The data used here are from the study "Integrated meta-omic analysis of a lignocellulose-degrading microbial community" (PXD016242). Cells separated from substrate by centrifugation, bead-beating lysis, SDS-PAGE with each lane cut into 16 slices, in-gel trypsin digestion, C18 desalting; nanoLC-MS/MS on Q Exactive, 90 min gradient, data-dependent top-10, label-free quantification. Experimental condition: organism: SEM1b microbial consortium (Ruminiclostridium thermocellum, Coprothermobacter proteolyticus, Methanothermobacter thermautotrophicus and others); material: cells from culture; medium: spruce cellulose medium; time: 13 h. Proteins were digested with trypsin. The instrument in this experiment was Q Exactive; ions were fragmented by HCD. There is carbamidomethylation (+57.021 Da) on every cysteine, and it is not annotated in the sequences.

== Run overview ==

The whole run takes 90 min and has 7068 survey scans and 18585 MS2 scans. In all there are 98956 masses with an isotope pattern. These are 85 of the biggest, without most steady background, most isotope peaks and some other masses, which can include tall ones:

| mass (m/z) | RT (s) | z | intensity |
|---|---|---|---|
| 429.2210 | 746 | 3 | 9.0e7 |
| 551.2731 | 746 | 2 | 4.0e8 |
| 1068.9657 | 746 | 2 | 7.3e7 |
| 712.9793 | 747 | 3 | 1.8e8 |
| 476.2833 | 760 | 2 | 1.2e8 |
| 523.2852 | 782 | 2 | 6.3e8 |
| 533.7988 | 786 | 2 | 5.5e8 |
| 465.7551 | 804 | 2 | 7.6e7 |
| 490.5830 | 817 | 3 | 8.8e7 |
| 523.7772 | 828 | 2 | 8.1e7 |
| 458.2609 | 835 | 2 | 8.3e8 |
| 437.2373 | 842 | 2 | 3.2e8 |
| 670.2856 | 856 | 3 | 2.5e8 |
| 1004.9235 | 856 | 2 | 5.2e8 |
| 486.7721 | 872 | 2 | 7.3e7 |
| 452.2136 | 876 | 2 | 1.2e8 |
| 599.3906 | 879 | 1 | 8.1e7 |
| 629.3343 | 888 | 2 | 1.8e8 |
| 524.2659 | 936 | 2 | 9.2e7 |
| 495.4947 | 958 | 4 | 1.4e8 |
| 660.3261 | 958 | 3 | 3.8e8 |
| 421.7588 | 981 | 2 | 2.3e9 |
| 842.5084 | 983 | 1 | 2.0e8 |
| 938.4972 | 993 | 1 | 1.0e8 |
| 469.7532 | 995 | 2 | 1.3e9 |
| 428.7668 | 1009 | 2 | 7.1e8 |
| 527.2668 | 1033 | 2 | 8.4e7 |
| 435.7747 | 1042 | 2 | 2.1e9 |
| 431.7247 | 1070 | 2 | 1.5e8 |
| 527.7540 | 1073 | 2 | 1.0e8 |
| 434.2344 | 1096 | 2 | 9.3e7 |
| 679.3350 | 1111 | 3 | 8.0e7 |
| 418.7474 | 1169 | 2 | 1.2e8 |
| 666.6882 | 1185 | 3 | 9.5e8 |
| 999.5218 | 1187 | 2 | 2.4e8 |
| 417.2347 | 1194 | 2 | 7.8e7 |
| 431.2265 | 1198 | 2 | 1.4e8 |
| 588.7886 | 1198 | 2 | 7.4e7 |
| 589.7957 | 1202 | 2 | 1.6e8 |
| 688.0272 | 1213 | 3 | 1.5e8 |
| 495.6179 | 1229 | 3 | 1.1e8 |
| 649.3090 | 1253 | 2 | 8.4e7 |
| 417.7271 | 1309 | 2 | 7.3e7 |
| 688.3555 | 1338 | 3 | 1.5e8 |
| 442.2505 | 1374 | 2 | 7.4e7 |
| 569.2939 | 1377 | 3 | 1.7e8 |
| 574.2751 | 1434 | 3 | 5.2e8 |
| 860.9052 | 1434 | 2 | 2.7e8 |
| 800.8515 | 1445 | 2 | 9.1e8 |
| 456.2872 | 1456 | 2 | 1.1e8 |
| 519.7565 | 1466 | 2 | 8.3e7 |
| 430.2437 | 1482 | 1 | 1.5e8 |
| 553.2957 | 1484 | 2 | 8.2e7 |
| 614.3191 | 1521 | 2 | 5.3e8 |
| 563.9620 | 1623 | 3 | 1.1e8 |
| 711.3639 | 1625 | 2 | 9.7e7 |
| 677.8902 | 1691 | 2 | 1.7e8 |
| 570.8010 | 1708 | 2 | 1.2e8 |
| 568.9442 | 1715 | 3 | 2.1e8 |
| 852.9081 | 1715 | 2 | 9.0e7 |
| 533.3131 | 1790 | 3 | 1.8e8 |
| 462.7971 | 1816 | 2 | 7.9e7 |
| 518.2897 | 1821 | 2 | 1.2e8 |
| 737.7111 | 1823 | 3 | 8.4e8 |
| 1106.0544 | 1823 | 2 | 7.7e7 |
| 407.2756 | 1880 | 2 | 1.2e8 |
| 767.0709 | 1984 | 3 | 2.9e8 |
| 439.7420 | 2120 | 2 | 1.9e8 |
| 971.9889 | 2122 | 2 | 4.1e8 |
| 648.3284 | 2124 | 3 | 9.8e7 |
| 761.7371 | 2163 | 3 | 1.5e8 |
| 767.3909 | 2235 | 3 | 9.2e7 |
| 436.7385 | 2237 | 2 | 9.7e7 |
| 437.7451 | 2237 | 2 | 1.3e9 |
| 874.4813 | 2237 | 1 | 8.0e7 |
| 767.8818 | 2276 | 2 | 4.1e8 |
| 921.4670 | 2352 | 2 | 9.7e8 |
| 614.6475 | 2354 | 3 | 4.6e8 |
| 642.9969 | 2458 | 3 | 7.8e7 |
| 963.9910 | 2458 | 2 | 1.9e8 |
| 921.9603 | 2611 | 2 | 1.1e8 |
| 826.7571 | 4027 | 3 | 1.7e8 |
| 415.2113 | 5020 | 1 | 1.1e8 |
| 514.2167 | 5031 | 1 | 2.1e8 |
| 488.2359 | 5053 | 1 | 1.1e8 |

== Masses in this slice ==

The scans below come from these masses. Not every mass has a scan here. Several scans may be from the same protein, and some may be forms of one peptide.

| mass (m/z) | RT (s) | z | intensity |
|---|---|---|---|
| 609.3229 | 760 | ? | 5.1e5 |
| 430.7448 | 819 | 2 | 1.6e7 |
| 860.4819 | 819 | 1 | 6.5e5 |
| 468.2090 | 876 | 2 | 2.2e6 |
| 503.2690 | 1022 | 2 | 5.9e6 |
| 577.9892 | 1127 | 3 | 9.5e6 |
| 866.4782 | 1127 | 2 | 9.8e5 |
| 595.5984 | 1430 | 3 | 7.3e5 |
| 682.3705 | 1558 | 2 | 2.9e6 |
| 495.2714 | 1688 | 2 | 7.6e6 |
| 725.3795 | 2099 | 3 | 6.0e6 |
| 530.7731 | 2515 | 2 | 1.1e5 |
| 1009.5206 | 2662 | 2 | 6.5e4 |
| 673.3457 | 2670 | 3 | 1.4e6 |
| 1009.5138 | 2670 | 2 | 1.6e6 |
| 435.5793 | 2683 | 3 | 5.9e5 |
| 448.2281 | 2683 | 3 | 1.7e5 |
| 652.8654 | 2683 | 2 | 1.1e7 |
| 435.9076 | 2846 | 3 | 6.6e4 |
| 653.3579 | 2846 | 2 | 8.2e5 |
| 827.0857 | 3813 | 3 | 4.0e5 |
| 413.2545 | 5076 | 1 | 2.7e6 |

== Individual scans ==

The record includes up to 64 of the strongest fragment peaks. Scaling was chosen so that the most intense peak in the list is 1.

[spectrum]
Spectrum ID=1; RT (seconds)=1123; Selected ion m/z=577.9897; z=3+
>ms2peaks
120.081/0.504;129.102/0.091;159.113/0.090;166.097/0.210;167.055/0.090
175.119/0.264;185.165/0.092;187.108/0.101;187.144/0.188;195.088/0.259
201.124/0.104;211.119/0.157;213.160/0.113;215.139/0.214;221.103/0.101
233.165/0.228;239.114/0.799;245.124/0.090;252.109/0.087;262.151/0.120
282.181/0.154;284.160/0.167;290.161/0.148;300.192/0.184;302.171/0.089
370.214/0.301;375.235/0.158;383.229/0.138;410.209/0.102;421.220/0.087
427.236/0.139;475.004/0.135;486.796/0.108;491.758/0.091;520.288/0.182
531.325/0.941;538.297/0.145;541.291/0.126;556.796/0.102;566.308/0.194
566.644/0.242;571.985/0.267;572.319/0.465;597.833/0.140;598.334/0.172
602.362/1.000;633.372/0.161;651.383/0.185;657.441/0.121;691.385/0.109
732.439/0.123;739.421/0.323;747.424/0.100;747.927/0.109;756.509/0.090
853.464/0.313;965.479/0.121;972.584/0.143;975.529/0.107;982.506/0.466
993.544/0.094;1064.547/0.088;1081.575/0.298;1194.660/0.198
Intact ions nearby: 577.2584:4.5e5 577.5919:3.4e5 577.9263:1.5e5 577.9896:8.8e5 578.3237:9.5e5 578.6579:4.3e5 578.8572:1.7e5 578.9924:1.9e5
Interpreted peaks: 175.12 -> y1+ +R | 262.15 -> y2+ +S | 375.24 -> y3+ +L | 531.33 -> y5+ +GV | 602.36 -> y6+ +A | 739.42 -> y7+ +H | 370.21 -> y7++ | 853.46 -> y8+ +N | 427.24 -> y8++ | 982.51 -> y9+ +E | 491.76 -> y9++ | 1081.58 -> y10+ +V | 541.29 -> y10++ | 1194.66 -> y11+ +L | 597.83 -> y11++ | 747.42 -> y14++ +LSV | 239.11 -> b2+ +HT | 538.30 -> b5+ +LSV | 651.38 -> b6+ +L | 993.54 -> b9+ +VEN | 245.12 -> y2-NH3+ | 965.48 -> y9-NH3+ | 1064.55 -> y10-NH3+ | 221.10 -> b2-H2O+ | 421.22 -> b4-H2O+ | 520.29 -> b5-H2O+ | 633.37 -> b6-H2O+ | 732.44 -> b7-H2O+ | 975.53 -> b9-H2O+ | 556.80 -> b10-H2O++ | 211.12 -> a2+ | 571.99 -> p-H2O+++ | 159.11 -> internal-SV-CO | 185.17 -> internal-VL-CO | 187.11 -> internal-SV | 187.14 -> internal-TL-CO | 201.12 -> internal-LS | 213.16 -> internal-VL | 215.14 -> internal-TL | 252.11 -> internal-NH | 282.18 -> internal-LSV-H2O | 284.16 -> internal-TLS-H2O | 300.19 -> internal-LSV | 302.17 -> internal-TLS | 572.32 -> p-H2O+++ M+1 | 598.33 -> y11++ M+1 | 747.93 -> y14++ M+1
Best match: HTLSVLVENHAGVLSR (99%)
From: Acetolactate synthase small subunit (Cthe_2517, A3DIE0, Acetivibrio thermocellus)

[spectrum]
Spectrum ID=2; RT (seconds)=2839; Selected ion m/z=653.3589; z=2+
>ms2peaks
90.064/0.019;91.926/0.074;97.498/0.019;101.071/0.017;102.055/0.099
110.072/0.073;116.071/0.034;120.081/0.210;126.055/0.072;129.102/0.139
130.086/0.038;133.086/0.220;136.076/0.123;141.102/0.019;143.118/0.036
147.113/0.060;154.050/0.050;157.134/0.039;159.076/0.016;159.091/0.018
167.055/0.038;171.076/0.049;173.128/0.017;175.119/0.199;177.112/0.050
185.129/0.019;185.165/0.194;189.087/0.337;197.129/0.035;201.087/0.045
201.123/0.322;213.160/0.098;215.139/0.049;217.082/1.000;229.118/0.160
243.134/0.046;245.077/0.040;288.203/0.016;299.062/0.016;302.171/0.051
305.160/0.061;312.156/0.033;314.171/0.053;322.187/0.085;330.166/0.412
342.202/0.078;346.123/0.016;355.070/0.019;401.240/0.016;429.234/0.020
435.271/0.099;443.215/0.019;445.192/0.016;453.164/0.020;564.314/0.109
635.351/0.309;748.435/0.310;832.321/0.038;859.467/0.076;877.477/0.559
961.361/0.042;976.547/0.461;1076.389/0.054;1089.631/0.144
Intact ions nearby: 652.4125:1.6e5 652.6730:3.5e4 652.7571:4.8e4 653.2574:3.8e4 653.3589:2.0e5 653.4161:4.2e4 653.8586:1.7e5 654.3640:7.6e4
Interpreted peaks: 175.12 -> y1+ +R | 322.19 -> y2+ +F | 435.27 -> y3+ +I | 564.31 -> y4+ +E | 635.35 -> y5+ +A | 748.44 -> y6+ +I | 877.48 -> y7+ +Q(deam) | 976.55 -> y8+ +V | 1089.63 -> y9+ +I | 217.08 -> b2+ +SE | 330.17 -> b3+ +I | 429.23 -> b4+ +V | 305.16 -> y2-NH3+ | 859.47 -> y7-H2O+ | 312.16 -> b3-H2O+ | 189.09 -> a2+ | 302.17 -> a3+ | 401.24 -> a4+ | 157.13 -> internal-IA-CO | 185.13 -> internal-IA | 185.17 -> internal-IV-CO | 201.09 -> internal-AE | 201.12 -> internal-VQ(deam)-CO | 213.16 -> internal-IV | 215.14 -> internal-EI-CO | 229.12 -> internal-VQ(deam) | 243.13 -> internal-EI | 314.17 -> internal-Q(deam)IA | 342.20 -> internal-EIV | 443.22 -> internal-Q(deam)IAE | 102.06 -> Imm-E | 120.08 -> Imm-F
Best match: SEIVQ(deam)IAEIFR (99%)
From: Acetolactate synthase small subunit (Cthe_2517, A3DIE0, Acetivibrio thermocellus)

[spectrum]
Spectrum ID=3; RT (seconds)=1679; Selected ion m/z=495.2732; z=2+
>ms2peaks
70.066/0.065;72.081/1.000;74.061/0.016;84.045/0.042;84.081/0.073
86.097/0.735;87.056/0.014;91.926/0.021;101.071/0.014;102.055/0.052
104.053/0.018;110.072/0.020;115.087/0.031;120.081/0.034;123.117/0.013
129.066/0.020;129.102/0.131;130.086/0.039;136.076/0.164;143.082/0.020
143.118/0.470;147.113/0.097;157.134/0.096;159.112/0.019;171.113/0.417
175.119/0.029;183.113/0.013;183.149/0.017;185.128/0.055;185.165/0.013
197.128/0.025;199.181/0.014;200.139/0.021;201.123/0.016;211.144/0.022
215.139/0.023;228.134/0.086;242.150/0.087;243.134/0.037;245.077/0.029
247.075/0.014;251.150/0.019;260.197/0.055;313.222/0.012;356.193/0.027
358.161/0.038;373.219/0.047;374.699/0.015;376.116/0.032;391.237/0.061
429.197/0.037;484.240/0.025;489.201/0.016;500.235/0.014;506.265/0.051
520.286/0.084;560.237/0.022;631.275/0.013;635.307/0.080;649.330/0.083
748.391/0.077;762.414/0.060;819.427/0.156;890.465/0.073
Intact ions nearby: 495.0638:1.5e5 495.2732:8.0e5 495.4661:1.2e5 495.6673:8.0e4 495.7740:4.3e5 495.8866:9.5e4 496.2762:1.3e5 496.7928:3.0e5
Interpreted peaks: 147.11 -> y1+ +K | 260.20 -> y2+ +L | 391.24 -> y3+ +M | 506.27 -> y4+ +D | 635.31 -> y5+ +E | 748.39 -> y6+ +L | 374.70 -> y6++ | 819.43 -> y7+ +A | 890.47 -> y8+ +A | 171.11 -> b2+ +VA | 242.15 -> b3+ +A | 129.10 -> y1-H2O+ | 130.09 -> y1-NH3+ | 143.12 -> a2+ | 115.09 -> internal-AA-CO | 143.08 -> internal-AA | 157.13 -> internal-AL-CO | 185.13 -> internal-AL | 215.14 -> internal-LE-CO | 243.13 -> internal-LE | 245.08 -> internal-ED | 247.08 -> internal-DM | 358.16 -> internal-LED | 376.12 -> internal-EDM | 429.20 -> internal-ALED | 489.20 -> internal-LEDM | 72.08 -> Imm-V | 84.05 -> Imm-E-H2O | 84.08 -> Imm-K-NH3 | 86.10 -> Imm-L/I | 102.06 -> Imm-E | 104.05 -> Imm-M
Best match: VAALEDMLK (99%)
From: Acetolactate synthase small subunit (Cthe_2517, A3DIE0, Acetivibrio thermocellus)

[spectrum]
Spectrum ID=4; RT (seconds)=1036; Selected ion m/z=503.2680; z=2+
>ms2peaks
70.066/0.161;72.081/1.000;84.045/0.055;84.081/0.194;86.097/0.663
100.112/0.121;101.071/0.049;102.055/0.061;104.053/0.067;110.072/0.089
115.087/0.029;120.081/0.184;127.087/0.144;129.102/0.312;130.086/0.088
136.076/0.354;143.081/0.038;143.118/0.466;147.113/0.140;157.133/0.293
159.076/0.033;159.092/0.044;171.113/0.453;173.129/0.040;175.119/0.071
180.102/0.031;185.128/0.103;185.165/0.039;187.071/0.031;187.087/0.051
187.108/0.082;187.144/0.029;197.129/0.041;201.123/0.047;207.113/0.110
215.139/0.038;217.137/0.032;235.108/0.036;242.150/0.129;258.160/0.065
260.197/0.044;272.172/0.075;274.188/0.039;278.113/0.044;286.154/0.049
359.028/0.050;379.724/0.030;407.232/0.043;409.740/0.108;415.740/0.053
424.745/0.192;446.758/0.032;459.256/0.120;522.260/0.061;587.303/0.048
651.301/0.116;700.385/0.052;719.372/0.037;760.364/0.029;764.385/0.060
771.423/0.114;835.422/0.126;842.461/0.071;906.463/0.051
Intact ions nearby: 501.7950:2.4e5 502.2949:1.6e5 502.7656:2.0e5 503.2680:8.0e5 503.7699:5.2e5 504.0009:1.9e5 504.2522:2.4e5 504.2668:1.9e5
Against scan 3, this peptide measures about 15.99 Da heavier. The peaks in common include scan 3's b2+, b3+, y1+ and y2+. Moved by the same mass: scan 3's y3+ to 407.23, y4+ to 522.26, y5+ to 651.30, y6+ to 764.39, y7+ to 835.42.
Interpreted peaks: 147.11 -> y1+ +K | 260.20 -> y2+ +L | 407.23 -> y3+ +M(ox) | 522.26 -> y4+ +D | 651.30 -> y5+ +E | 764.39 -> y6+ +L | 835.42 -> y7+ +A | 906.46 -> y8+ +A | 171.11 -> b2+ +VA | 242.15 -> b3+ +A | 129.10 -> y1-H2O+ | 130.09 -> y1-NH3+ | 587.30 -> y5-CH4SO+ | 700.39 -> y6-CH4SO+ | 771.42 -> y7-CH4SO+ | 842.46 -> y8-CH4SO+ | 143.12 -> a2+ | 115.09 -> internal-AA-CO | 143.08 -> internal-AA | 157.13 -> internal-AL-CO | 185.13 -> internal-AL | 72.08 -> Imm-V | 84.05 -> Imm-E-H2O | 84.08 -> Imm-K-NH3 | 86.10 -> Imm-L/I | 102.06 -> Imm-E | 104.05 -> Imm-M
Best match: VAALEDM(ox)LK (99%)
From: Acetolactate synthase small subunit (Cthe_2517, A3DIE0, Acetivibrio thermocellus)

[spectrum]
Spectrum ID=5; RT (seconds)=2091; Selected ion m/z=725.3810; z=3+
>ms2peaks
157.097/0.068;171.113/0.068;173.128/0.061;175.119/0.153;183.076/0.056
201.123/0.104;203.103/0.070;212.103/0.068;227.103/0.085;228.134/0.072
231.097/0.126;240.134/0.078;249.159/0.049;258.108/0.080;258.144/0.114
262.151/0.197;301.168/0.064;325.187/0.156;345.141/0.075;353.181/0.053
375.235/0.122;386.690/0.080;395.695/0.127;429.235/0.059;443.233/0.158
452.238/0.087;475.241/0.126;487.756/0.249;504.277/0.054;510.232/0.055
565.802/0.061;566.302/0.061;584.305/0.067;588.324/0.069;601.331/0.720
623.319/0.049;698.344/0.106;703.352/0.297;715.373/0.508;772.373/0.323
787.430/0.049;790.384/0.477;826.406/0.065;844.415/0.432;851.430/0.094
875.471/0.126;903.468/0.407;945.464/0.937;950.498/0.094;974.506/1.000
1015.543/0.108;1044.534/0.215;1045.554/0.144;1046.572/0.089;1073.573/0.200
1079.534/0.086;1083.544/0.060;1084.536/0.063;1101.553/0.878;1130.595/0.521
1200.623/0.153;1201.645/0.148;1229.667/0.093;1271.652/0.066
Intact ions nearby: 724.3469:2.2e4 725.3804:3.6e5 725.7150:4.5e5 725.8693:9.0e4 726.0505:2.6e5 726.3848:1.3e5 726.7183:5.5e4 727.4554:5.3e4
Interpreted peaks: 175.12 -> y1+ +R | 262.15 -> y2+ +S | 375.24 -> y3+ +I | 504.28 -> y4+ +E | 601.33 -> y5+ +P | 301.17 -> y5++ | 715.37 -> y6+ +N | 844.42 -> y7+ +E | 945.46 -> y8+ +T | 1044.53 -> y9+ +V | 1101.55 -> y10+ +G | 1200.62 -> y11+ +V | 1271.65 -> y12+ +A | 475.24 -> b4+ | 588.32 -> b5+ +I | 703.35 -> b6+ +D | 790.38 -> b7+ +S | 395.70 -> b7++ | 903.47 -> b8+ +L | 452.24 -> b8++ | 974.51 -> b9+ +A | 487.76 -> b9++ | 1073.57 -> b10+ +V | 1130.60 -> b11+ +G | 565.80 -> b11++ | 1229.67 -> b12+ +V | 584.31 -> y5-NH3+ | 698.34 -> y6-NH3+ | 826.41 -> y7-H2O+ | 1083.54 -> y10-H2O+ | 1084.54 -> y10-NH3+ | 772.37 -> b7-H2O+ | 386.69 -> b7-H2O++ | 443.23 -> b8-H2O++ | 875.47 -> a8+ | 157.10 -> internal-VG | 171.11 -> internal-AV | 173.13 -> internal-SL-CO | 201.12 -> internal-SL | 203.10 -> internal-TE-CO | 212.10 -> internal-NP | 227.10 -> internal-PE | 228.13 -> internal-NI | 231.10 -> internal-TE | 240.13 -> internal-GVT-H2O | 258.14 -> internal-GVT | 345.14 -> internal-TEN | 429.24 -> internal-IDSL | 566.30 -> b11++ M+1
Best match: RGFNIDSLAVGVTENPEISR (99%)
From: Acetolactate synthase small subunit (Cthe_2517, A3DIE0, Acetivibrio thermocellus)
Probable second peptide in the scan: EAGIEVDLLTM(ox)SR, 2+, precursor 725.37. Ions: 258.11 -> b3+ | 510.23 -> y4+ | 623.32 -> y5+ | 851.43 -> y7+ | 950.50 -> y8+ | 1079.53 -> y9+

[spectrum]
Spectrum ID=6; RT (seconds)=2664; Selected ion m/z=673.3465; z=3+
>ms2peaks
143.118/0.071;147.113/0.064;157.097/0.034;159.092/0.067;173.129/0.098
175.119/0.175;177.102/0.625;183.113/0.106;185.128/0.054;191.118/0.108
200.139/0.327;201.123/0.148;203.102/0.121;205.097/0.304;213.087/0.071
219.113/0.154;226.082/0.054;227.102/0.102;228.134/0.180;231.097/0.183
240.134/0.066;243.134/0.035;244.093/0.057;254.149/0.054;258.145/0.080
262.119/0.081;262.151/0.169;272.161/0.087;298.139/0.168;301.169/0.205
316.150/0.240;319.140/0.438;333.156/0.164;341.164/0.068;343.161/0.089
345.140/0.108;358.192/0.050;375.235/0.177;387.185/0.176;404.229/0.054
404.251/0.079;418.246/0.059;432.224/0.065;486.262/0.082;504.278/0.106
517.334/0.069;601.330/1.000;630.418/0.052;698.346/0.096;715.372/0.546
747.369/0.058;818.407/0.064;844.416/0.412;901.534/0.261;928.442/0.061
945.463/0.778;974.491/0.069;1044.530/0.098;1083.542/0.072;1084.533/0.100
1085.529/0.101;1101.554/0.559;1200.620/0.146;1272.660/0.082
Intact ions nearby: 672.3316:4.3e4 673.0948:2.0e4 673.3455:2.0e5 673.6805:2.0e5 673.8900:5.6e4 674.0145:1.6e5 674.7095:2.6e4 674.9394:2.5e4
Relative to scan 5, this peptide measures about 156.10 Da lighter. The peaks in common include that scan's y5+, y5++, y6+, y7+, y8+, y9+, y10+ and y11+. Moved by the same mass: scan 5's b4+ to 319.14 (b3+ here), b5+ to 432.22 (b4+ here), b8+ to 747.37 (b7+ here), b9+ to 818.41 (b8+ here), b11+ to 974.49 (b10+ here).
Interpreted peaks: 175.12 -> y1+ +R | 262.15 -> y2+ +S | 375.24 -> y3+ +I | 504.28 -> y4+ +E | 601.33 -> y5+ +P | 301.17 -> y5++ | 715.37 -> y6+ +N | 358.19 -> y6++ | 844.42 -> y7+ +E | 945.46 -> y8+ +T | 1044.53 -> y9+ +V | 1101.55 -> y10+ +G | 1200.62 -> y11+ +V | 205.10 -> b2+ +GF | 319.14 -> b3+ +N | 432.22 -> b4+ +I | 747.37 -> b7+ +DSL | 818.41 -> b8+ +A | 974.49 -> b10+ +VG | 486.26 -> y4-H2O+ | 698.35 -> y6-NH3+ | 928.44 -> y8-NH3+ | 1083.54 -> y10-H2O+ | 1084.53 -> y10-NH3+ | 177.10 -> a2+ | 404.23 -> a4+ | 157.10 -> internal-VG | 173.13 -> internal-SL-CO | 183.11 -> internal-SL-H2O | 185.13 -> internal-LA | 200.14 -> internal-NI-CO | 201.12 -> internal-SL | 203.10 -> internal-TE-CO | 213.09 -> internal-TE-H2O | 226.08 -> internal-EN-H2O | 227.10 -> internal-PE | 228.13 -> internal-NI | 231.10 -> internal-TE | 240.13 -> internal-GVT-H2O | 243.13 -> internal-EI | 244.09 -> internal-EN | 254.15 -> internal-SLA-H2O | 258.15 -> internal-GVT | 262.12 -> internal-FN | 272.16 -> internal-SLA | 298.14 -> internal-IDS-H2O | 316.15 -> internal-IDS | 343.16 -> internal-NID | 345.14 -> internal-TEN | 387.19 -> internal-DSLA | 1085.53 -> y10-NH3+ M+1
Best match: GFNIDSLAVGVTENPEISR (99%)
From: Acetolactate synthase small subunit (Cthe_2517, A3DIE0, Acetivibrio thermocellus)

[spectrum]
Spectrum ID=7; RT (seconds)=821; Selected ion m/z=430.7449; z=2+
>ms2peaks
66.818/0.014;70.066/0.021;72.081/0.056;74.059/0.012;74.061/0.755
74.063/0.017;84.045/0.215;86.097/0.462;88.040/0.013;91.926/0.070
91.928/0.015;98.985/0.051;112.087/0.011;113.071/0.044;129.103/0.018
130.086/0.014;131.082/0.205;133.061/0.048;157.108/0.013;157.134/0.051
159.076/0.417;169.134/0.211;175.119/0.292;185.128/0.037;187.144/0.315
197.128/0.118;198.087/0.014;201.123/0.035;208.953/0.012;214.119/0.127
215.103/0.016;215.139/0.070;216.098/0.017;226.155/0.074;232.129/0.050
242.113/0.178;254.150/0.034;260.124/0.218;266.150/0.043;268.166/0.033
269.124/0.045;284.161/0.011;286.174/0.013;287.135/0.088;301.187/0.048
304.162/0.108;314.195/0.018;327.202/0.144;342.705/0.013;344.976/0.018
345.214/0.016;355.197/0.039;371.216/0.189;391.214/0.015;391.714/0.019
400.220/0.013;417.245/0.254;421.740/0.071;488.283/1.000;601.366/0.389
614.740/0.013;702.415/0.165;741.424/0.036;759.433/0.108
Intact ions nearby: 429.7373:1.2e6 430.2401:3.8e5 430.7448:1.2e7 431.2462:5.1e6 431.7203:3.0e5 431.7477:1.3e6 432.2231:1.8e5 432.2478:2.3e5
Interpreted peaks: 175.12 -> y1+ +R | 304.16 -> y2+ +E | 417.25 -> y3+ +I | 488.28 -> y4+ +A | 601.37 -> y5+ +I | 301.19 -> y5++ | 702.42 -> y6+ +T | 759.43 -> y7+ +G | 159.08 -> b2+ +TG | 260.12 -> b3+ +T | 157.11 -> y1-H2O+ | 287.14 -> y2-NH3+ | 400.22 -> y3-NH3+ | 342.71 -> y6-H2O++ | 741.42 -> y7-H2O+ | 371.22 -> y7-H2O++ | 242.11 -> b3-H2O+ | 355.20 -> b4-H2O+ | 74.06 -> a1+ | 131.08 -> a2+ | 232.13 -> a3+ | 421.74 -> p-H2O++ | 157.13 -> internal-IA-CO | 185.13 -> internal-IA | 187.14 -> internal-TI-CO | 197.13 -> internal-TI-H2O | 215.14 -> internal-TI | 268.17 -> internal-TIA-H2O | 286.17 -> internal-TIA | 84.05 -> Imm-E-H2O | 86.10 -> Imm-L/I | 112.09 -> Imm-R-NH3
Best match: TGTIAIER (99%)
From: Acetolactate synthase small subunit (Cthe_2517, A3DIE0, Acetivibrio thermocellus)

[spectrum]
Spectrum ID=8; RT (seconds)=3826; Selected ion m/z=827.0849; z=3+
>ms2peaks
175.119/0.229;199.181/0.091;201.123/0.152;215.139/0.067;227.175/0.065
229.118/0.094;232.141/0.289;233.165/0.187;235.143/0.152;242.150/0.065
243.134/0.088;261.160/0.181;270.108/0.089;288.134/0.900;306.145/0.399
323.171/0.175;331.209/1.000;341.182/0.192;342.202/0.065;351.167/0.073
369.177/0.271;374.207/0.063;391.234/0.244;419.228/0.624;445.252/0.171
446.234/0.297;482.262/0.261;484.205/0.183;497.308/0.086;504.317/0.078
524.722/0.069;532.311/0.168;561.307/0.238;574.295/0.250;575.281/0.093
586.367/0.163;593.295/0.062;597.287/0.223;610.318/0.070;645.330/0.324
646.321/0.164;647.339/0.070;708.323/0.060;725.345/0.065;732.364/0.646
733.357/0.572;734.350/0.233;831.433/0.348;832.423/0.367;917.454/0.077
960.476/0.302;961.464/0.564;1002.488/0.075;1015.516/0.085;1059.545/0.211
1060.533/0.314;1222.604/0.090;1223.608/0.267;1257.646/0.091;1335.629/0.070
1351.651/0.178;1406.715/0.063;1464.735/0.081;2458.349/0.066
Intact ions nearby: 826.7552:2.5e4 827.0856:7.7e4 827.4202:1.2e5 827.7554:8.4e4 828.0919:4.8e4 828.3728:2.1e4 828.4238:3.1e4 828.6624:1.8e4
Interpreted peaks: none
Best match: unknown

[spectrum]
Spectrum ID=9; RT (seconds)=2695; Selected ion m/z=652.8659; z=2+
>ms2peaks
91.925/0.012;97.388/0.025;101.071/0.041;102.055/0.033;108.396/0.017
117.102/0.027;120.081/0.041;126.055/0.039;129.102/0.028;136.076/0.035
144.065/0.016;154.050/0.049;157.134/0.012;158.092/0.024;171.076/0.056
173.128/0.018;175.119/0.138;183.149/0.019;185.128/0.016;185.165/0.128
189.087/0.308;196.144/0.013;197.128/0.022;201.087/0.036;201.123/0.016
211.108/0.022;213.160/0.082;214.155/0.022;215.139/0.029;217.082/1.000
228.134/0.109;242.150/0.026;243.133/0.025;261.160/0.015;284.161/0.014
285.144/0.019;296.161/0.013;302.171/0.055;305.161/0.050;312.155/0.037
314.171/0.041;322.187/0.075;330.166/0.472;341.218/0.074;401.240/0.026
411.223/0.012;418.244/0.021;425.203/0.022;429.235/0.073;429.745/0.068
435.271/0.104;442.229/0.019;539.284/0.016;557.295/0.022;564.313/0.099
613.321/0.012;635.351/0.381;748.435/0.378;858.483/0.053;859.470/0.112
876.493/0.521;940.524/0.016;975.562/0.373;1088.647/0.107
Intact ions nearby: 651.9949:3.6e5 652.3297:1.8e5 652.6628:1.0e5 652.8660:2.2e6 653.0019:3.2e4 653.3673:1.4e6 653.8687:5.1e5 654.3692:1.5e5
Against scan 2, this peptide measures about 0.99 Da lighter. The peaks in common include scan 2's b3+, b4+, y1+, y2+, y3+, y4+, y5+ and y6+. Moved by the same mass: scan 2's y7+ to 876.49, y8+ to 975.56, y9+ to 1088.65.
Interpreted peaks: 175.12 -> y1+ +R | 322.19 -> y2+ +F | 435.27 -> y3+ +I | 564.31 -> y4+ +E | 635.35 -> y5+ +A | 748.44 -> y6+ +I | 876.49 -> y7+ +Q | 975.56 -> y8+ +V | 1088.65 -> y9+ +I | 217.08 -> b2+ +SE | 330.17 -> b3+ +I | 429.24 -> b4+ +V | 557.30 -> b5+ +Q | 158.09 -> y1-NH3+ | 305.16 -> y2-NH3+ | 418.24 -> y3-NH3+ | 858.48 -> y7-H2O+ | 859.47 -> y7-NH3+ | 429.75 -> y7-H2O++ | 312.16 -> b3-H2O+ | 411.22 -> b4-H2O+ | 539.28 -> b5-H2O+ | 189.09 -> a2+ | 302.17 -> a3+ | 401.24 -> a4+ | 157.13 -> internal-IA-CO | 185.13 -> internal-IA | 185.17 -> internal-IV-CO | 201.09 -> internal-AE | 213.16 -> internal-IV | 214.16 -> internal-QI-CO | 215.14 -> internal-EI-CO | 228.13 -> internal-VQ | 242.15 -> internal-QI | 243.13 -> internal-EI | 261.16 -> internal-IF | 296.16 -> internal-IAE-H2O | 314.17 -> internal-IAE | 341.22 -> internal-IVQ | 442.23 -> internal-QIAE | 101.07 -> Imm-Q | 102.06 -> Imm-E | 120.08 -> Imm-F
Best match: SEIVQIAEIFR (99%)
From: Acetolactate synthase small subunit (Cthe_2517, A3DIE0, Acetivibrio thermocellus)

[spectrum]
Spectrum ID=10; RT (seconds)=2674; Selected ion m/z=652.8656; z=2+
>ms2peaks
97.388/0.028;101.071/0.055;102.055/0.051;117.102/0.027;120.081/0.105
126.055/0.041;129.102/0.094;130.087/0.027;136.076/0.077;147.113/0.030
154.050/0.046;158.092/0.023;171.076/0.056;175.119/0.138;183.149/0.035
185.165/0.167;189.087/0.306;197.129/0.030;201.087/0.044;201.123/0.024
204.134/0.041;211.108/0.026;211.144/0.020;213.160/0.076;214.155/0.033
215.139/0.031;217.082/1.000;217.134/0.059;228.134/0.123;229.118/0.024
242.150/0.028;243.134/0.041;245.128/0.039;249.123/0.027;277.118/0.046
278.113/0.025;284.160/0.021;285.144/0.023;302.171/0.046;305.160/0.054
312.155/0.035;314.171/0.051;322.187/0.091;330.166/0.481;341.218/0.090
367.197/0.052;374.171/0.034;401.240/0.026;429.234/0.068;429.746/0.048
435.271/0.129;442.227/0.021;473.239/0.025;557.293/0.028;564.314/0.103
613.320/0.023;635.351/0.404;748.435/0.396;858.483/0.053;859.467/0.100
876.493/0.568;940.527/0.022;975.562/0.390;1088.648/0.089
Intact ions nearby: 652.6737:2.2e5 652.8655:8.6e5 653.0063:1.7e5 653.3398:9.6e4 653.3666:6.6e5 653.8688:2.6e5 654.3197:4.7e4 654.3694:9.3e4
Same precursor as scan 9 and at about the same time. Recurring here: scan 9's y2+, y3+, y4+, y5+, y6+, y7+, y8+ and y9+.
Interpreted peaks: 175.12 -> y1+ +R | 322.19 -> y2+ +F | 435.27 -> y3+ +I | 564.31 -> y4+ +E | 635.35 -> y5+ +A | 748.44 -> y6+ +I | 876.49 -> y7+ +Q | 975.56 -> y8+ +V | 1088.65 -> y9+ +I | 217.08 -> b2+ +SE | 330.17 -> b3+ +I | 429.23 -> b4+ +V | 557.29 -> b5+ +Q | 158.09 -> y1-NH3+ | 305.16 -> y2-NH3+ | 858.48 -> y7-H2O+ | 859.47 -> y7-NH3+ | 429.75 -> y7-H2O++ | 312.16 -> b3-H2O+ | 189.09 -> a2+ | 302.17 -> a3+ | 401.24 -> a4+ | 185.17 -> internal-IV-CO | 201.09 -> internal-AE | 213.16 -> internal-IV | 214.16 -> internal-QI-CO | 215.14 -> internal-EI-CO | 228.13 -> internal-VQ | 242.15 -> internal-QI | 243.13 -> internal-EI | 314.17 -> internal-IAE | 341.22 -> internal-IVQ | 442.23 -> internal-QIAE | 101.07 -> Imm-Q | 102.06 -> Imm-E | 120.08 -> Imm-F
Best match: SEIVQIAEIFR (99%)
From: Acetolactate synthase small subunit (Cthe_2517, A3DIE0, Acetivibrio thermocellus)

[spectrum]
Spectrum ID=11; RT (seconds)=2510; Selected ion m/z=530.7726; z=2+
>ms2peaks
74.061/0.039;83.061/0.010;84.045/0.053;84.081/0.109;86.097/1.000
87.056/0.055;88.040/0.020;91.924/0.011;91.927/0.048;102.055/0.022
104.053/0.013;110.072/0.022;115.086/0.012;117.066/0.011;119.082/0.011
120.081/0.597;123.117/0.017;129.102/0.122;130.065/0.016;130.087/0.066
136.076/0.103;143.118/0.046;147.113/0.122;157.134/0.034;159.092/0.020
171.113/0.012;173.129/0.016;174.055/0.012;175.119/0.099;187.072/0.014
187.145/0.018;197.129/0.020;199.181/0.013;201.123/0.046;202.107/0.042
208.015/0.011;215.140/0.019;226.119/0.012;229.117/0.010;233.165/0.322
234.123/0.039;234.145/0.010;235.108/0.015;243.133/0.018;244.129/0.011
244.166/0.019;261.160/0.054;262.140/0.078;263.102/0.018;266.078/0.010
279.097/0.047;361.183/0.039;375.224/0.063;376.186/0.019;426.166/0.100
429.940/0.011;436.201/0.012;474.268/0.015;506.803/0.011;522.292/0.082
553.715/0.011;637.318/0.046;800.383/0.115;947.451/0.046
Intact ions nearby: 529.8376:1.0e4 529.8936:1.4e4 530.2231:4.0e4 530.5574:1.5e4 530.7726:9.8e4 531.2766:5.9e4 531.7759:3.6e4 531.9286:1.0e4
Interpreted peaks: 147.11 -> y1+ +K | 262.14 -> y2+ +D | 375.22 -> y3+ +L | 522.29 -> y4+ +F | 637.32 -> y5+ +D | 800.38 -> y6+ +Y | 947.45 -> y7+ +F | 261.16 -> b2+ +LF | 129.10 -> y1-H2O+ | 130.09 -> y1-NH3+ | 244.13 -> y2-H2O+ | 233.17 -> a2+ | 201.12 -> internal-LD-CO | 229.12 -> internal-LD | 235.11 -> internal-DF-CO | 263.10 -> internal-DF | 279.10 -> internal-YD | 376.19 -> internal-DFL | 426.17 -> internal-FYD | 84.08 -> Imm-K-NH3 | 86.10 -> Imm-L/I | 88.04 -> Imm-D | 120.08 -> Imm-F | 136.08 -> Imm-Y
Best match: LFYDFLDK (99%)
From: Methylenetetrahydrofolate reductase (Cthe_0099, A3DBL1, Acetivibrio thermocellus)

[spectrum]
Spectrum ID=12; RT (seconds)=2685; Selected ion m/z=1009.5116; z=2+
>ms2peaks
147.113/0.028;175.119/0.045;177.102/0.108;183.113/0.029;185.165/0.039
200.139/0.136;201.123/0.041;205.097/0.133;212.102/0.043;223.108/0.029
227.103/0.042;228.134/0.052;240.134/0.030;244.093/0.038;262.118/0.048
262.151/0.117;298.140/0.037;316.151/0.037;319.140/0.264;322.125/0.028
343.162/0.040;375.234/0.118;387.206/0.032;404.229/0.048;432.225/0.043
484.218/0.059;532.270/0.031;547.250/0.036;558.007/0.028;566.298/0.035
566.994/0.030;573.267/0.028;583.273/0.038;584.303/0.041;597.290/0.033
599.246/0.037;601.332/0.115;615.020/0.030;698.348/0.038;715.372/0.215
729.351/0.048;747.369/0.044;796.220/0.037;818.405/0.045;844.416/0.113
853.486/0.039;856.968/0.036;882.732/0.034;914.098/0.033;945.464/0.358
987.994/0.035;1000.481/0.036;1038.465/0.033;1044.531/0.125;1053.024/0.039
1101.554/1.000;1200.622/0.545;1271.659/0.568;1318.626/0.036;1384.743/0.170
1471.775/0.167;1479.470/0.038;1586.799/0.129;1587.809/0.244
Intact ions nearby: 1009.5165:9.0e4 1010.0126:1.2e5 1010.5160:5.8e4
The same neutral mass as scan 6, in a different charge state and at about the same time. Recurring here: scan 6's y3+, y5+, y6+, y7+, y8+, y9+, y10+ and y11+.
Interpreted peaks: 175.12 -> y1+ +R | 262.15 -> y2+ +S | 375.23 -> y3+ +I | 601.33 -> y5+ +PE | 715.37 -> y6+ +N | 844.42 -> y7+ +E | 945.46 -> y8+ +T | 1044.53 -> y9+ +V | 1101.55 -> y10+ +G | 1200.62 -> y11+ +V | 1271.66 -> y12+ +A | 1384.74 -> y13+ +L | 1471.78 -> y14+ +S | 1586.80 -> y15+ +D | 205.10 -> b2+ +GF | 319.14 -> b3+ +N | 432.23 -> b4+ +I | 547.25 -> b5+ +D | 747.37 -> b7+ +SL | 818.41 -> b8+ +A | 584.30 -> y5-NH3+ | 698.35 -> y6-NH3+ | 729.35 -> b7-H2O+ | 177.10 -> a2+ | 404.23 -> a4+ | 183.11 -> internal-SL-H2O | 200.14 -> internal-NI-CO | 201.12 -> internal-SL | 212.10 -> internal-NP | 227.10 -> internal-PE | 228.13 -> internal-NI | 244.09 -> internal-EN | 262.12 -> internal-FN | 298.14 -> internal-IDS-H2O | 316.15 -> internal-IDS | 343.16 -> internal-NID | 1587.81 -> y15+ M+1
Best match: GFNIDSLAVGVTENPEISR (99%)
From: Acetolactate synthase small subunit (Cthe_2517, A3DIE0, Acetivibrio thermocellus)

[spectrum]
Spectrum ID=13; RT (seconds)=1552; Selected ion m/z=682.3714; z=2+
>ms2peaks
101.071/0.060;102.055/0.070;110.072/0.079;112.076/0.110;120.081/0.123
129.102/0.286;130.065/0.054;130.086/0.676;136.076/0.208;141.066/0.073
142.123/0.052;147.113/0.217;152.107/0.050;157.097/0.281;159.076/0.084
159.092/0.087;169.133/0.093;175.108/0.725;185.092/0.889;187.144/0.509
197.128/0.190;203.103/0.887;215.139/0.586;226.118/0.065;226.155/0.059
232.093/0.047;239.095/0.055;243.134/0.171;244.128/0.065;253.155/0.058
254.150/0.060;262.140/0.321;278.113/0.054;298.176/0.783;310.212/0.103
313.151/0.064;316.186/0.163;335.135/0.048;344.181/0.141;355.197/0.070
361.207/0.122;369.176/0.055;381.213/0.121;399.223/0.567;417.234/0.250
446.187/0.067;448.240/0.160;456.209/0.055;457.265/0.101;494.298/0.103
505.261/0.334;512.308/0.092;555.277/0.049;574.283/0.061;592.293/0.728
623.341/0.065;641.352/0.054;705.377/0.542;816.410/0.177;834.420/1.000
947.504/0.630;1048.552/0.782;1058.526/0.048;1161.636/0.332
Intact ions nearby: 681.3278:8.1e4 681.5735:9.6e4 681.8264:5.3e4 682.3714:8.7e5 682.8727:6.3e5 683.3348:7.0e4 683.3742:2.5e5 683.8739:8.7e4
Interpreted peaks: 147.11 -> y1+ +K | 262.14 -> y2+ +D | 361.21 -> y3+ +V | 448.24 -> y4+ +S | 505.26 -> y5+ +G | 592.29 -> y6+ +S | 705.38 -> y7+ +I | 834.42 -> y8+ +E | 947.50 -> y9+ +I | 1048.55 -> y10+ +T | 1161.64 -> y11+ +L | 203.10 -> b2+ +TT | 316.19 -> b3+ +L | 417.23 -> b4+ +T | 129.10 -> y1-H2O+ | 130.09 -> y1-NH3+ | 244.13 -> y2-H2O+ | 344.18 -> y3-NH3+ | 574.28 -> y6-H2O+ | 816.41 -> y8-H2O+ | 185.09 -> b2-H2O+ | 298.18 -> b3-H2O+ | 399.22 -> b4-H2O+ | 512.31 -> b5-H2O+ | 641.35 -> b6-H2O+ | 175.11 -> a2+ | 187.14 -> internal-TL-CO | 197.13 -> internal-TL-H2O | 215.14 -> internal-TL | 232.09 -> internal-SGS | 243.13 -> internal-IE | 457.27 -> internal-LTIE | 102.06 -> Imm-E
Best match: TTLTIEISGSVDK (99%)
From: Acetolactate synthase small subunit (Cthe_2517, A3DIE0, Acetivibrio thermocellus)

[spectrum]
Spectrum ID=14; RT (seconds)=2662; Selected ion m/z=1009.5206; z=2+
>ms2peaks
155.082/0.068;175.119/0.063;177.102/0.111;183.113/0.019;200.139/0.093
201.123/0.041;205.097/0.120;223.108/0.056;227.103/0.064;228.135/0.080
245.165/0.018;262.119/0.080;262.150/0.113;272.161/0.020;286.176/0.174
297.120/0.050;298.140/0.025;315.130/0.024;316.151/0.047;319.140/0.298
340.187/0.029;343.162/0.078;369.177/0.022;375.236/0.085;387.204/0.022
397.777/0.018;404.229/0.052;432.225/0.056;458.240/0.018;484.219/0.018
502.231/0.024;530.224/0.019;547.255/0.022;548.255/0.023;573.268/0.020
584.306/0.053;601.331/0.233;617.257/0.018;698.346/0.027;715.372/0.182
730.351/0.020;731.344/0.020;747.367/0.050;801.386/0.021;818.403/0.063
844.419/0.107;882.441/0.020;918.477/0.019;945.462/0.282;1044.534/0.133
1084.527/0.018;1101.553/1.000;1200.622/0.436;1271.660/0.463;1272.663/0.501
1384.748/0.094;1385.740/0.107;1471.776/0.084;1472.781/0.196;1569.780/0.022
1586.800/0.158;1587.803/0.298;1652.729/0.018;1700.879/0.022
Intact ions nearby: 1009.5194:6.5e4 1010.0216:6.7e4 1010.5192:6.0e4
The same neutral mass as scan 6, in a different charge state and at about the same time. Shared peaks include scan 6's y3+, y5+, y6+, y7+, y8+, y9+, y10+ and y11+.
Interpreted peaks: 175.12 -> y1+ +R | 262.15 -> y2+ +S | 375.24 -> y3+ +I | 601.33 -> y5+ +PE | 715.37 -> y6+ +N | 844.42 -> y7+ +E | 945.46 -> y8+ +T | 1044.53 -> y9+ +V | 1101.55 -> y10+ +G | 1200.62 -> y11+ +V | 1271.66 -> y12+ +A | 1384.75 -> y13+ +L | 1471.78 -> y14+ +S | 1586.80 -> y15+ +D | 205.10 -> b2+ +GF | 319.14 -> b3+ +N | 432.23 -> b4+ +I | 547.26 -> b5+ +D | 747.37 -> b7+ +SL | 818.40 -> b8+ +A | 584.31 -> y5-NH3+ | 698.35 -> y6-NH3+ | 1084.53 -> y10-NH3+ | 1569.78 -> y15-NH3+ | 530.22 -> b5-NH3+ | 617.26 -> b6-NH3+ | 177.10 -> a2+ | 404.23 -> a4+ | 183.11 -> internal-SL-H2O | 200.14 -> internal-NI-CO | 201.12 -> internal-SL | 227.10 -> internal-PE | 228.14 -> internal-NI | 262.12 -> internal-FN | 272.16 -> internal-SLA | 298.14 -> internal-IDS-H2O | 316.15 -> internal-IDS | 340.19 -> internal-PEI | 343.16 -> internal-NID | 1272.66 -> y12+ M+1 | 1385.74 -> y13+ M+1 | 1587.80 -> y15+ M+1
Best match: GFNIDSLAVGVTENPEISR (90%)
From: Acetolactate synthase small subunit (Cthe_2517, A3DIE0, Acetivibrio thermocellus)

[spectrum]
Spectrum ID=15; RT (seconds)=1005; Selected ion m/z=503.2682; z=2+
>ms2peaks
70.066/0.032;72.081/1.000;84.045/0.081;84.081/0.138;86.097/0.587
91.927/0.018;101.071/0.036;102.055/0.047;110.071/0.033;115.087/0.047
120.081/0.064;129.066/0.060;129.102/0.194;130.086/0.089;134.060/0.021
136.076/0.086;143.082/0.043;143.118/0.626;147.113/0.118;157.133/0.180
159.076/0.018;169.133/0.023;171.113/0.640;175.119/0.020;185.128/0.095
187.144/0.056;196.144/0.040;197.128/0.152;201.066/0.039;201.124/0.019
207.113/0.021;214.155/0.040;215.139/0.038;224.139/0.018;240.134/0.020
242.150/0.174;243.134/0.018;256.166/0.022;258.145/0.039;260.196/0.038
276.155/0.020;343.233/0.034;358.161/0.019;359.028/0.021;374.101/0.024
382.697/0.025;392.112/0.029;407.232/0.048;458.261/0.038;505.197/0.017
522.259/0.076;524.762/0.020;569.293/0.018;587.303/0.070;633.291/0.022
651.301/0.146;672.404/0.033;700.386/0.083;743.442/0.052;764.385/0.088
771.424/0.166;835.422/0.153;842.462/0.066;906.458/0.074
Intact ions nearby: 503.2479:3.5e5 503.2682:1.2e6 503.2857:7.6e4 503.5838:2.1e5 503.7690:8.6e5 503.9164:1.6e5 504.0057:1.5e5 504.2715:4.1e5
Same precursor as scan 4. The peaks in common include scan 4's y1+, y2+, y3+, y4+, y5+, y6+, y7+ and y8+.
Interpreted peaks: 147.11 -> y1+ +K | 260.20 -> y2+ +L | 407.23 -> y3+ +M(ox) | 522.26 -> y4+ +D | 651.30 -> y5+ +E | 764.39 -> y6+ +L | 382.70 -> y6++ | 835.42 -> y7+ +A | 906.46 -> y8+ +A | 171.11 -> b2+ +VA | 242.15 -> b3+ +A | 129.10 -> y1-H2O+ | 130.09 -> y1-NH3+ | 343.23 -> y3-CH4SO+ | 458.26 -> y4-CH4SO+ | 587.30 -> y5-CH4SO+ | 633.29 -> y5-H2O+ | 700.39 -> y6-CH4SO+ | 771.42 -> y7-CH4SO+ | 842.46 -> y8-CH4SO+ | 224.14 -> b3-H2O+ | 143.12 -> a2+ | 214.16 -> a3+ | 115.09 -> internal-AA-CO | 143.08 -> internal-AA | 157.13 -> internal-AL-CO | 185.13 -> internal-AL | 215.14 -> internal-LE-CO | 243.13 -> internal-LE | 256.17 -> internal-AAL | 358.16 -> internal-LED | 374.10 -> internal-EDM(ox)-H2O | 392.11 -> internal-EDM(ox) | 505.20 -> internal-LEDM(ox) | 72.08 -> Imm-V | 84.05 -> Imm-E-H2O | 84.08 -> Imm-K-NH3 | 86.10 -> Imm-L/I | 102.06 -> Imm-E
Best match: VAALEDM(ox)LK (99%)
From: Acetolactate synthase small subunit (Cthe_2517, A3DIE0, Acetivibrio thermocellus)

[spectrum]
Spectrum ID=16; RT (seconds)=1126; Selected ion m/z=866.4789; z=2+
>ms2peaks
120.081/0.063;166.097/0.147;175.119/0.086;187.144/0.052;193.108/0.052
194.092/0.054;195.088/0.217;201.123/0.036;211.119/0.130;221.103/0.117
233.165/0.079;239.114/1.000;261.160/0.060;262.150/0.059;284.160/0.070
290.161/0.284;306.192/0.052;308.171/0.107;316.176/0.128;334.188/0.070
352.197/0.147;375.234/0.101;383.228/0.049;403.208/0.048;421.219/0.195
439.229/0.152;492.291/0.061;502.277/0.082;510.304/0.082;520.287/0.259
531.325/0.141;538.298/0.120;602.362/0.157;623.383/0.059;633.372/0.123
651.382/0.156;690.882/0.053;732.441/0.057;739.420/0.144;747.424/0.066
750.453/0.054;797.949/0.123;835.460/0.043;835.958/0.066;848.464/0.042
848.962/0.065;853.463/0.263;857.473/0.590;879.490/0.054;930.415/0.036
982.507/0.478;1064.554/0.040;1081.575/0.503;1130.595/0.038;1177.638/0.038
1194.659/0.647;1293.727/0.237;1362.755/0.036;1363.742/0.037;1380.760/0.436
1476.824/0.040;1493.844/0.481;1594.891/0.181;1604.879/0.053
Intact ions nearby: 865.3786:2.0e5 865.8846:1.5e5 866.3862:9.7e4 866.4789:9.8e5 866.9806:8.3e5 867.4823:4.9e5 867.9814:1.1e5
Same neutral mass as scan 1, in a different charge state and at about the same time. The peaks in common include scan 1's y5+, y6+, y7+, y8+, y9+, y10+, y11+ and y14++.
Interpreted peaks: 175.12 -> y1+ +R | 262.15 -> y2+ +S | 375.23 -> y3+ +L | 531.33 -> y5+ +GV | 602.36 -> y6+ +A | 739.42 -> y7+ +H | 853.46 -> y8+ +N | 982.51 -> y9+ +E | 1081.58 -> y10+ +V | 1194.66 -> y11+ +L | 1293.73 -> y12+ +V | 1380.76 -> y13+ +S | 690.88 -> y13++ | 1493.84 -> y14+ +L | 747.42 -> y14++ | 1594.89 -> y15+ +T | 797.95 -> y15++ | 239.11 -> b2+ +HT | 352.20 -> b3+ +L | 439.23 -> b4+ +S | 538.30 -> b5+ +V | 651.38 -> b6+ +L | 750.45 -> b7+ +V | 879.49 -> b8+ +E | 1130.60 -> b10+ +NH | 835.46 -> y8-H2O+ | 1064.55 -> y10-NH3+ | 1177.64 -> y11-NH3+ | 1362.76 -> y13-H2O+ | 1363.74 -> y13-NH3+ | 1476.82 -> y14-NH3+ | 221.10 -> b2-H2O+ | 334.19 -> b3-H2O+ | 421.22 -> b4-H2O+ | 520.29 -> b5-H2O+ | 633.37 -> b6-H2O+ | 732.44 -> b7-H2O+ | 211.12 -> a2+ | 510.30 -> a5+ | 623.38 -> a6+ | 857.47 -> p-H2O++ | 201.12 -> internal-LS
Best match: HTLSVLVENHAGVLSR (99%)
From: Acetolactate synthase small subunit (Cthe_2517, A3DIE0, Acetivibrio thermocellus)

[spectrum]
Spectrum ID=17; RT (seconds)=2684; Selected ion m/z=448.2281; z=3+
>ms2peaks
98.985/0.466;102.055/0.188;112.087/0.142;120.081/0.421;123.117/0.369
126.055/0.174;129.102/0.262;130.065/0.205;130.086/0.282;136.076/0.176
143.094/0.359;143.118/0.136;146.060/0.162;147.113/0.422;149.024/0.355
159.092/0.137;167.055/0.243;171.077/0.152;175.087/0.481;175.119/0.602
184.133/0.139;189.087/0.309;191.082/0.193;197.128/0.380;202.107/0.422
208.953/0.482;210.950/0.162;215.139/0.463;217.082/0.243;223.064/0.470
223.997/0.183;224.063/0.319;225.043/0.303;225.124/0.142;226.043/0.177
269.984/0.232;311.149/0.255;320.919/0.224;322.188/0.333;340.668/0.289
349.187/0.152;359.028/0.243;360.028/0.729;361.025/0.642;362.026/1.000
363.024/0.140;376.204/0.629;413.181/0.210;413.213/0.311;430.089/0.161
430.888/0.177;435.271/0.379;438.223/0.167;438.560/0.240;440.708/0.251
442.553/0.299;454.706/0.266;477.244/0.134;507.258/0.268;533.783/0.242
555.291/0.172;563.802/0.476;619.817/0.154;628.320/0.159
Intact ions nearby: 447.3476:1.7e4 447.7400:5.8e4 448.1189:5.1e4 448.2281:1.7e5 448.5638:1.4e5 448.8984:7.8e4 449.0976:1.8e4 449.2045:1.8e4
Compared with scan 9, the neutral mass is about 37.95 Da heavier. The peaks in common include scan 9's b2+, y1+, y2+ and y3+.
Interpreted peaks: 175.12 -> y1+ +R | 322.19 -> y2+ +F | 435.27 -> y3+ +I | 507.26 -> y8++ | 563.80 -> y9++ +I | 376.20 -> y9+++ | 628.32 -> y10++ +E | 217.08 -> b2+ +SE | 555.29 -> y9-NH3++ | 189.09 -> a2+ | 442.55 -> p-NH3+++ | 102.06 -> Imm-E | 112.09 -> Imm-R-NH3 | 120.08 -> Imm-F
Best match: SEIVQIAEIFR plus a calcium ion in place of two protons (+37.947 Da), site not determined (90%)
From: Acetolactate synthase small subunit (Cthe_2517, A3DIE0, Acetivibrio thermocellus)

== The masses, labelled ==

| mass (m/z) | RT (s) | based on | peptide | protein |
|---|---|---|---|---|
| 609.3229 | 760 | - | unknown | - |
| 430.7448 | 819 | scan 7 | TGTIAIER | Acetolactate synthase small subunit (A3DIE0) |
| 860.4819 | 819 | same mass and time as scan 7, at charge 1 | TGTIAIER | Acetolactate synthase small subunit (A3DIE0) |
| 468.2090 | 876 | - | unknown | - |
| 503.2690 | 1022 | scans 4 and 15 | VAALEDM(ox)LK | Acetolactate synthase small subunit (A3DIE0) |
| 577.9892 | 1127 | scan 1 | HTLSVLVENHAGVLSR | Acetolactate synthase small subunit (A3DIE0) |
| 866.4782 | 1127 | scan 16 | HTLSVLVENHAGVLSR | Acetolactate synthase small subunit (A3DIE0) |
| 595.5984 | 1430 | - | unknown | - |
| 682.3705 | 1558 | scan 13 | TTLTIEISGSVDK | Acetolactate synthase small subunit (A3DIE0) |
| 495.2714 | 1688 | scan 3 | VAALEDMLK | Acetolactate synthase small subunit (A3DIE0) |
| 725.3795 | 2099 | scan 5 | RGFNIDSLAVGVTENPEISR | Acetolactate synthase small subunit (A3DIE0) |
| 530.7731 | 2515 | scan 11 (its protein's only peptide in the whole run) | LFYDFLDK | Methylenetetrahydrofolate reductase (A3DBL1) (rests on one peptide) |
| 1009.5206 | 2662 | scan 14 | GFNIDSLAVGVTENPEISR | Acetolactate synthase small subunit (A3DIE0) |
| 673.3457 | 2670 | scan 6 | GFNIDSLAVGVTENPEISR | Acetolactate synthase small subunit (A3DIE0) |
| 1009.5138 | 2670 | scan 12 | GFNIDSLAVGVTENPEISR | Acetolactate synthase small subunit (A3DIE0) |
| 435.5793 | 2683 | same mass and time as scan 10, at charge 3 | SEIVQIAEIFR | Acetolactate synthase small subunit (A3DIE0) |
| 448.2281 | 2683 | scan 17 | SEIVQIAEIFR plus a calcium ion in place of two protons (+37.947 Da), site not determined | Acetolactate synthase small subunit (A3DIE0) |
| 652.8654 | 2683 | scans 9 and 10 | SEIVQIAEIFR | Acetolactate synthase small subunit (A3DIE0) |
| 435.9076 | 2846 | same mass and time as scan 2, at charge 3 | SEIVQ(deam)IAEIFR | Acetolactate synthase small subunit (A3DIE0) |
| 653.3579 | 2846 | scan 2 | SEIVQ(deam)IAEIFR | Acetolactate synthase small subunit (A3DIE0) |
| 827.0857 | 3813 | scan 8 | unknown | - |
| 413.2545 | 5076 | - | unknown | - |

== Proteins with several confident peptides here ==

- Scans 1, 2, 3, 4, 5, 6, 7, 9, 10, 12, 13, 14, 15, 16 and 17: 7 peptides of Acetolactate synthase small subunit (Cthe_2517, A3DIE0, Acetivibrio thermocellus). These scans cover residues 4-19, 27-46, 100-110, 119-140 and 150-157 of its 170 residues.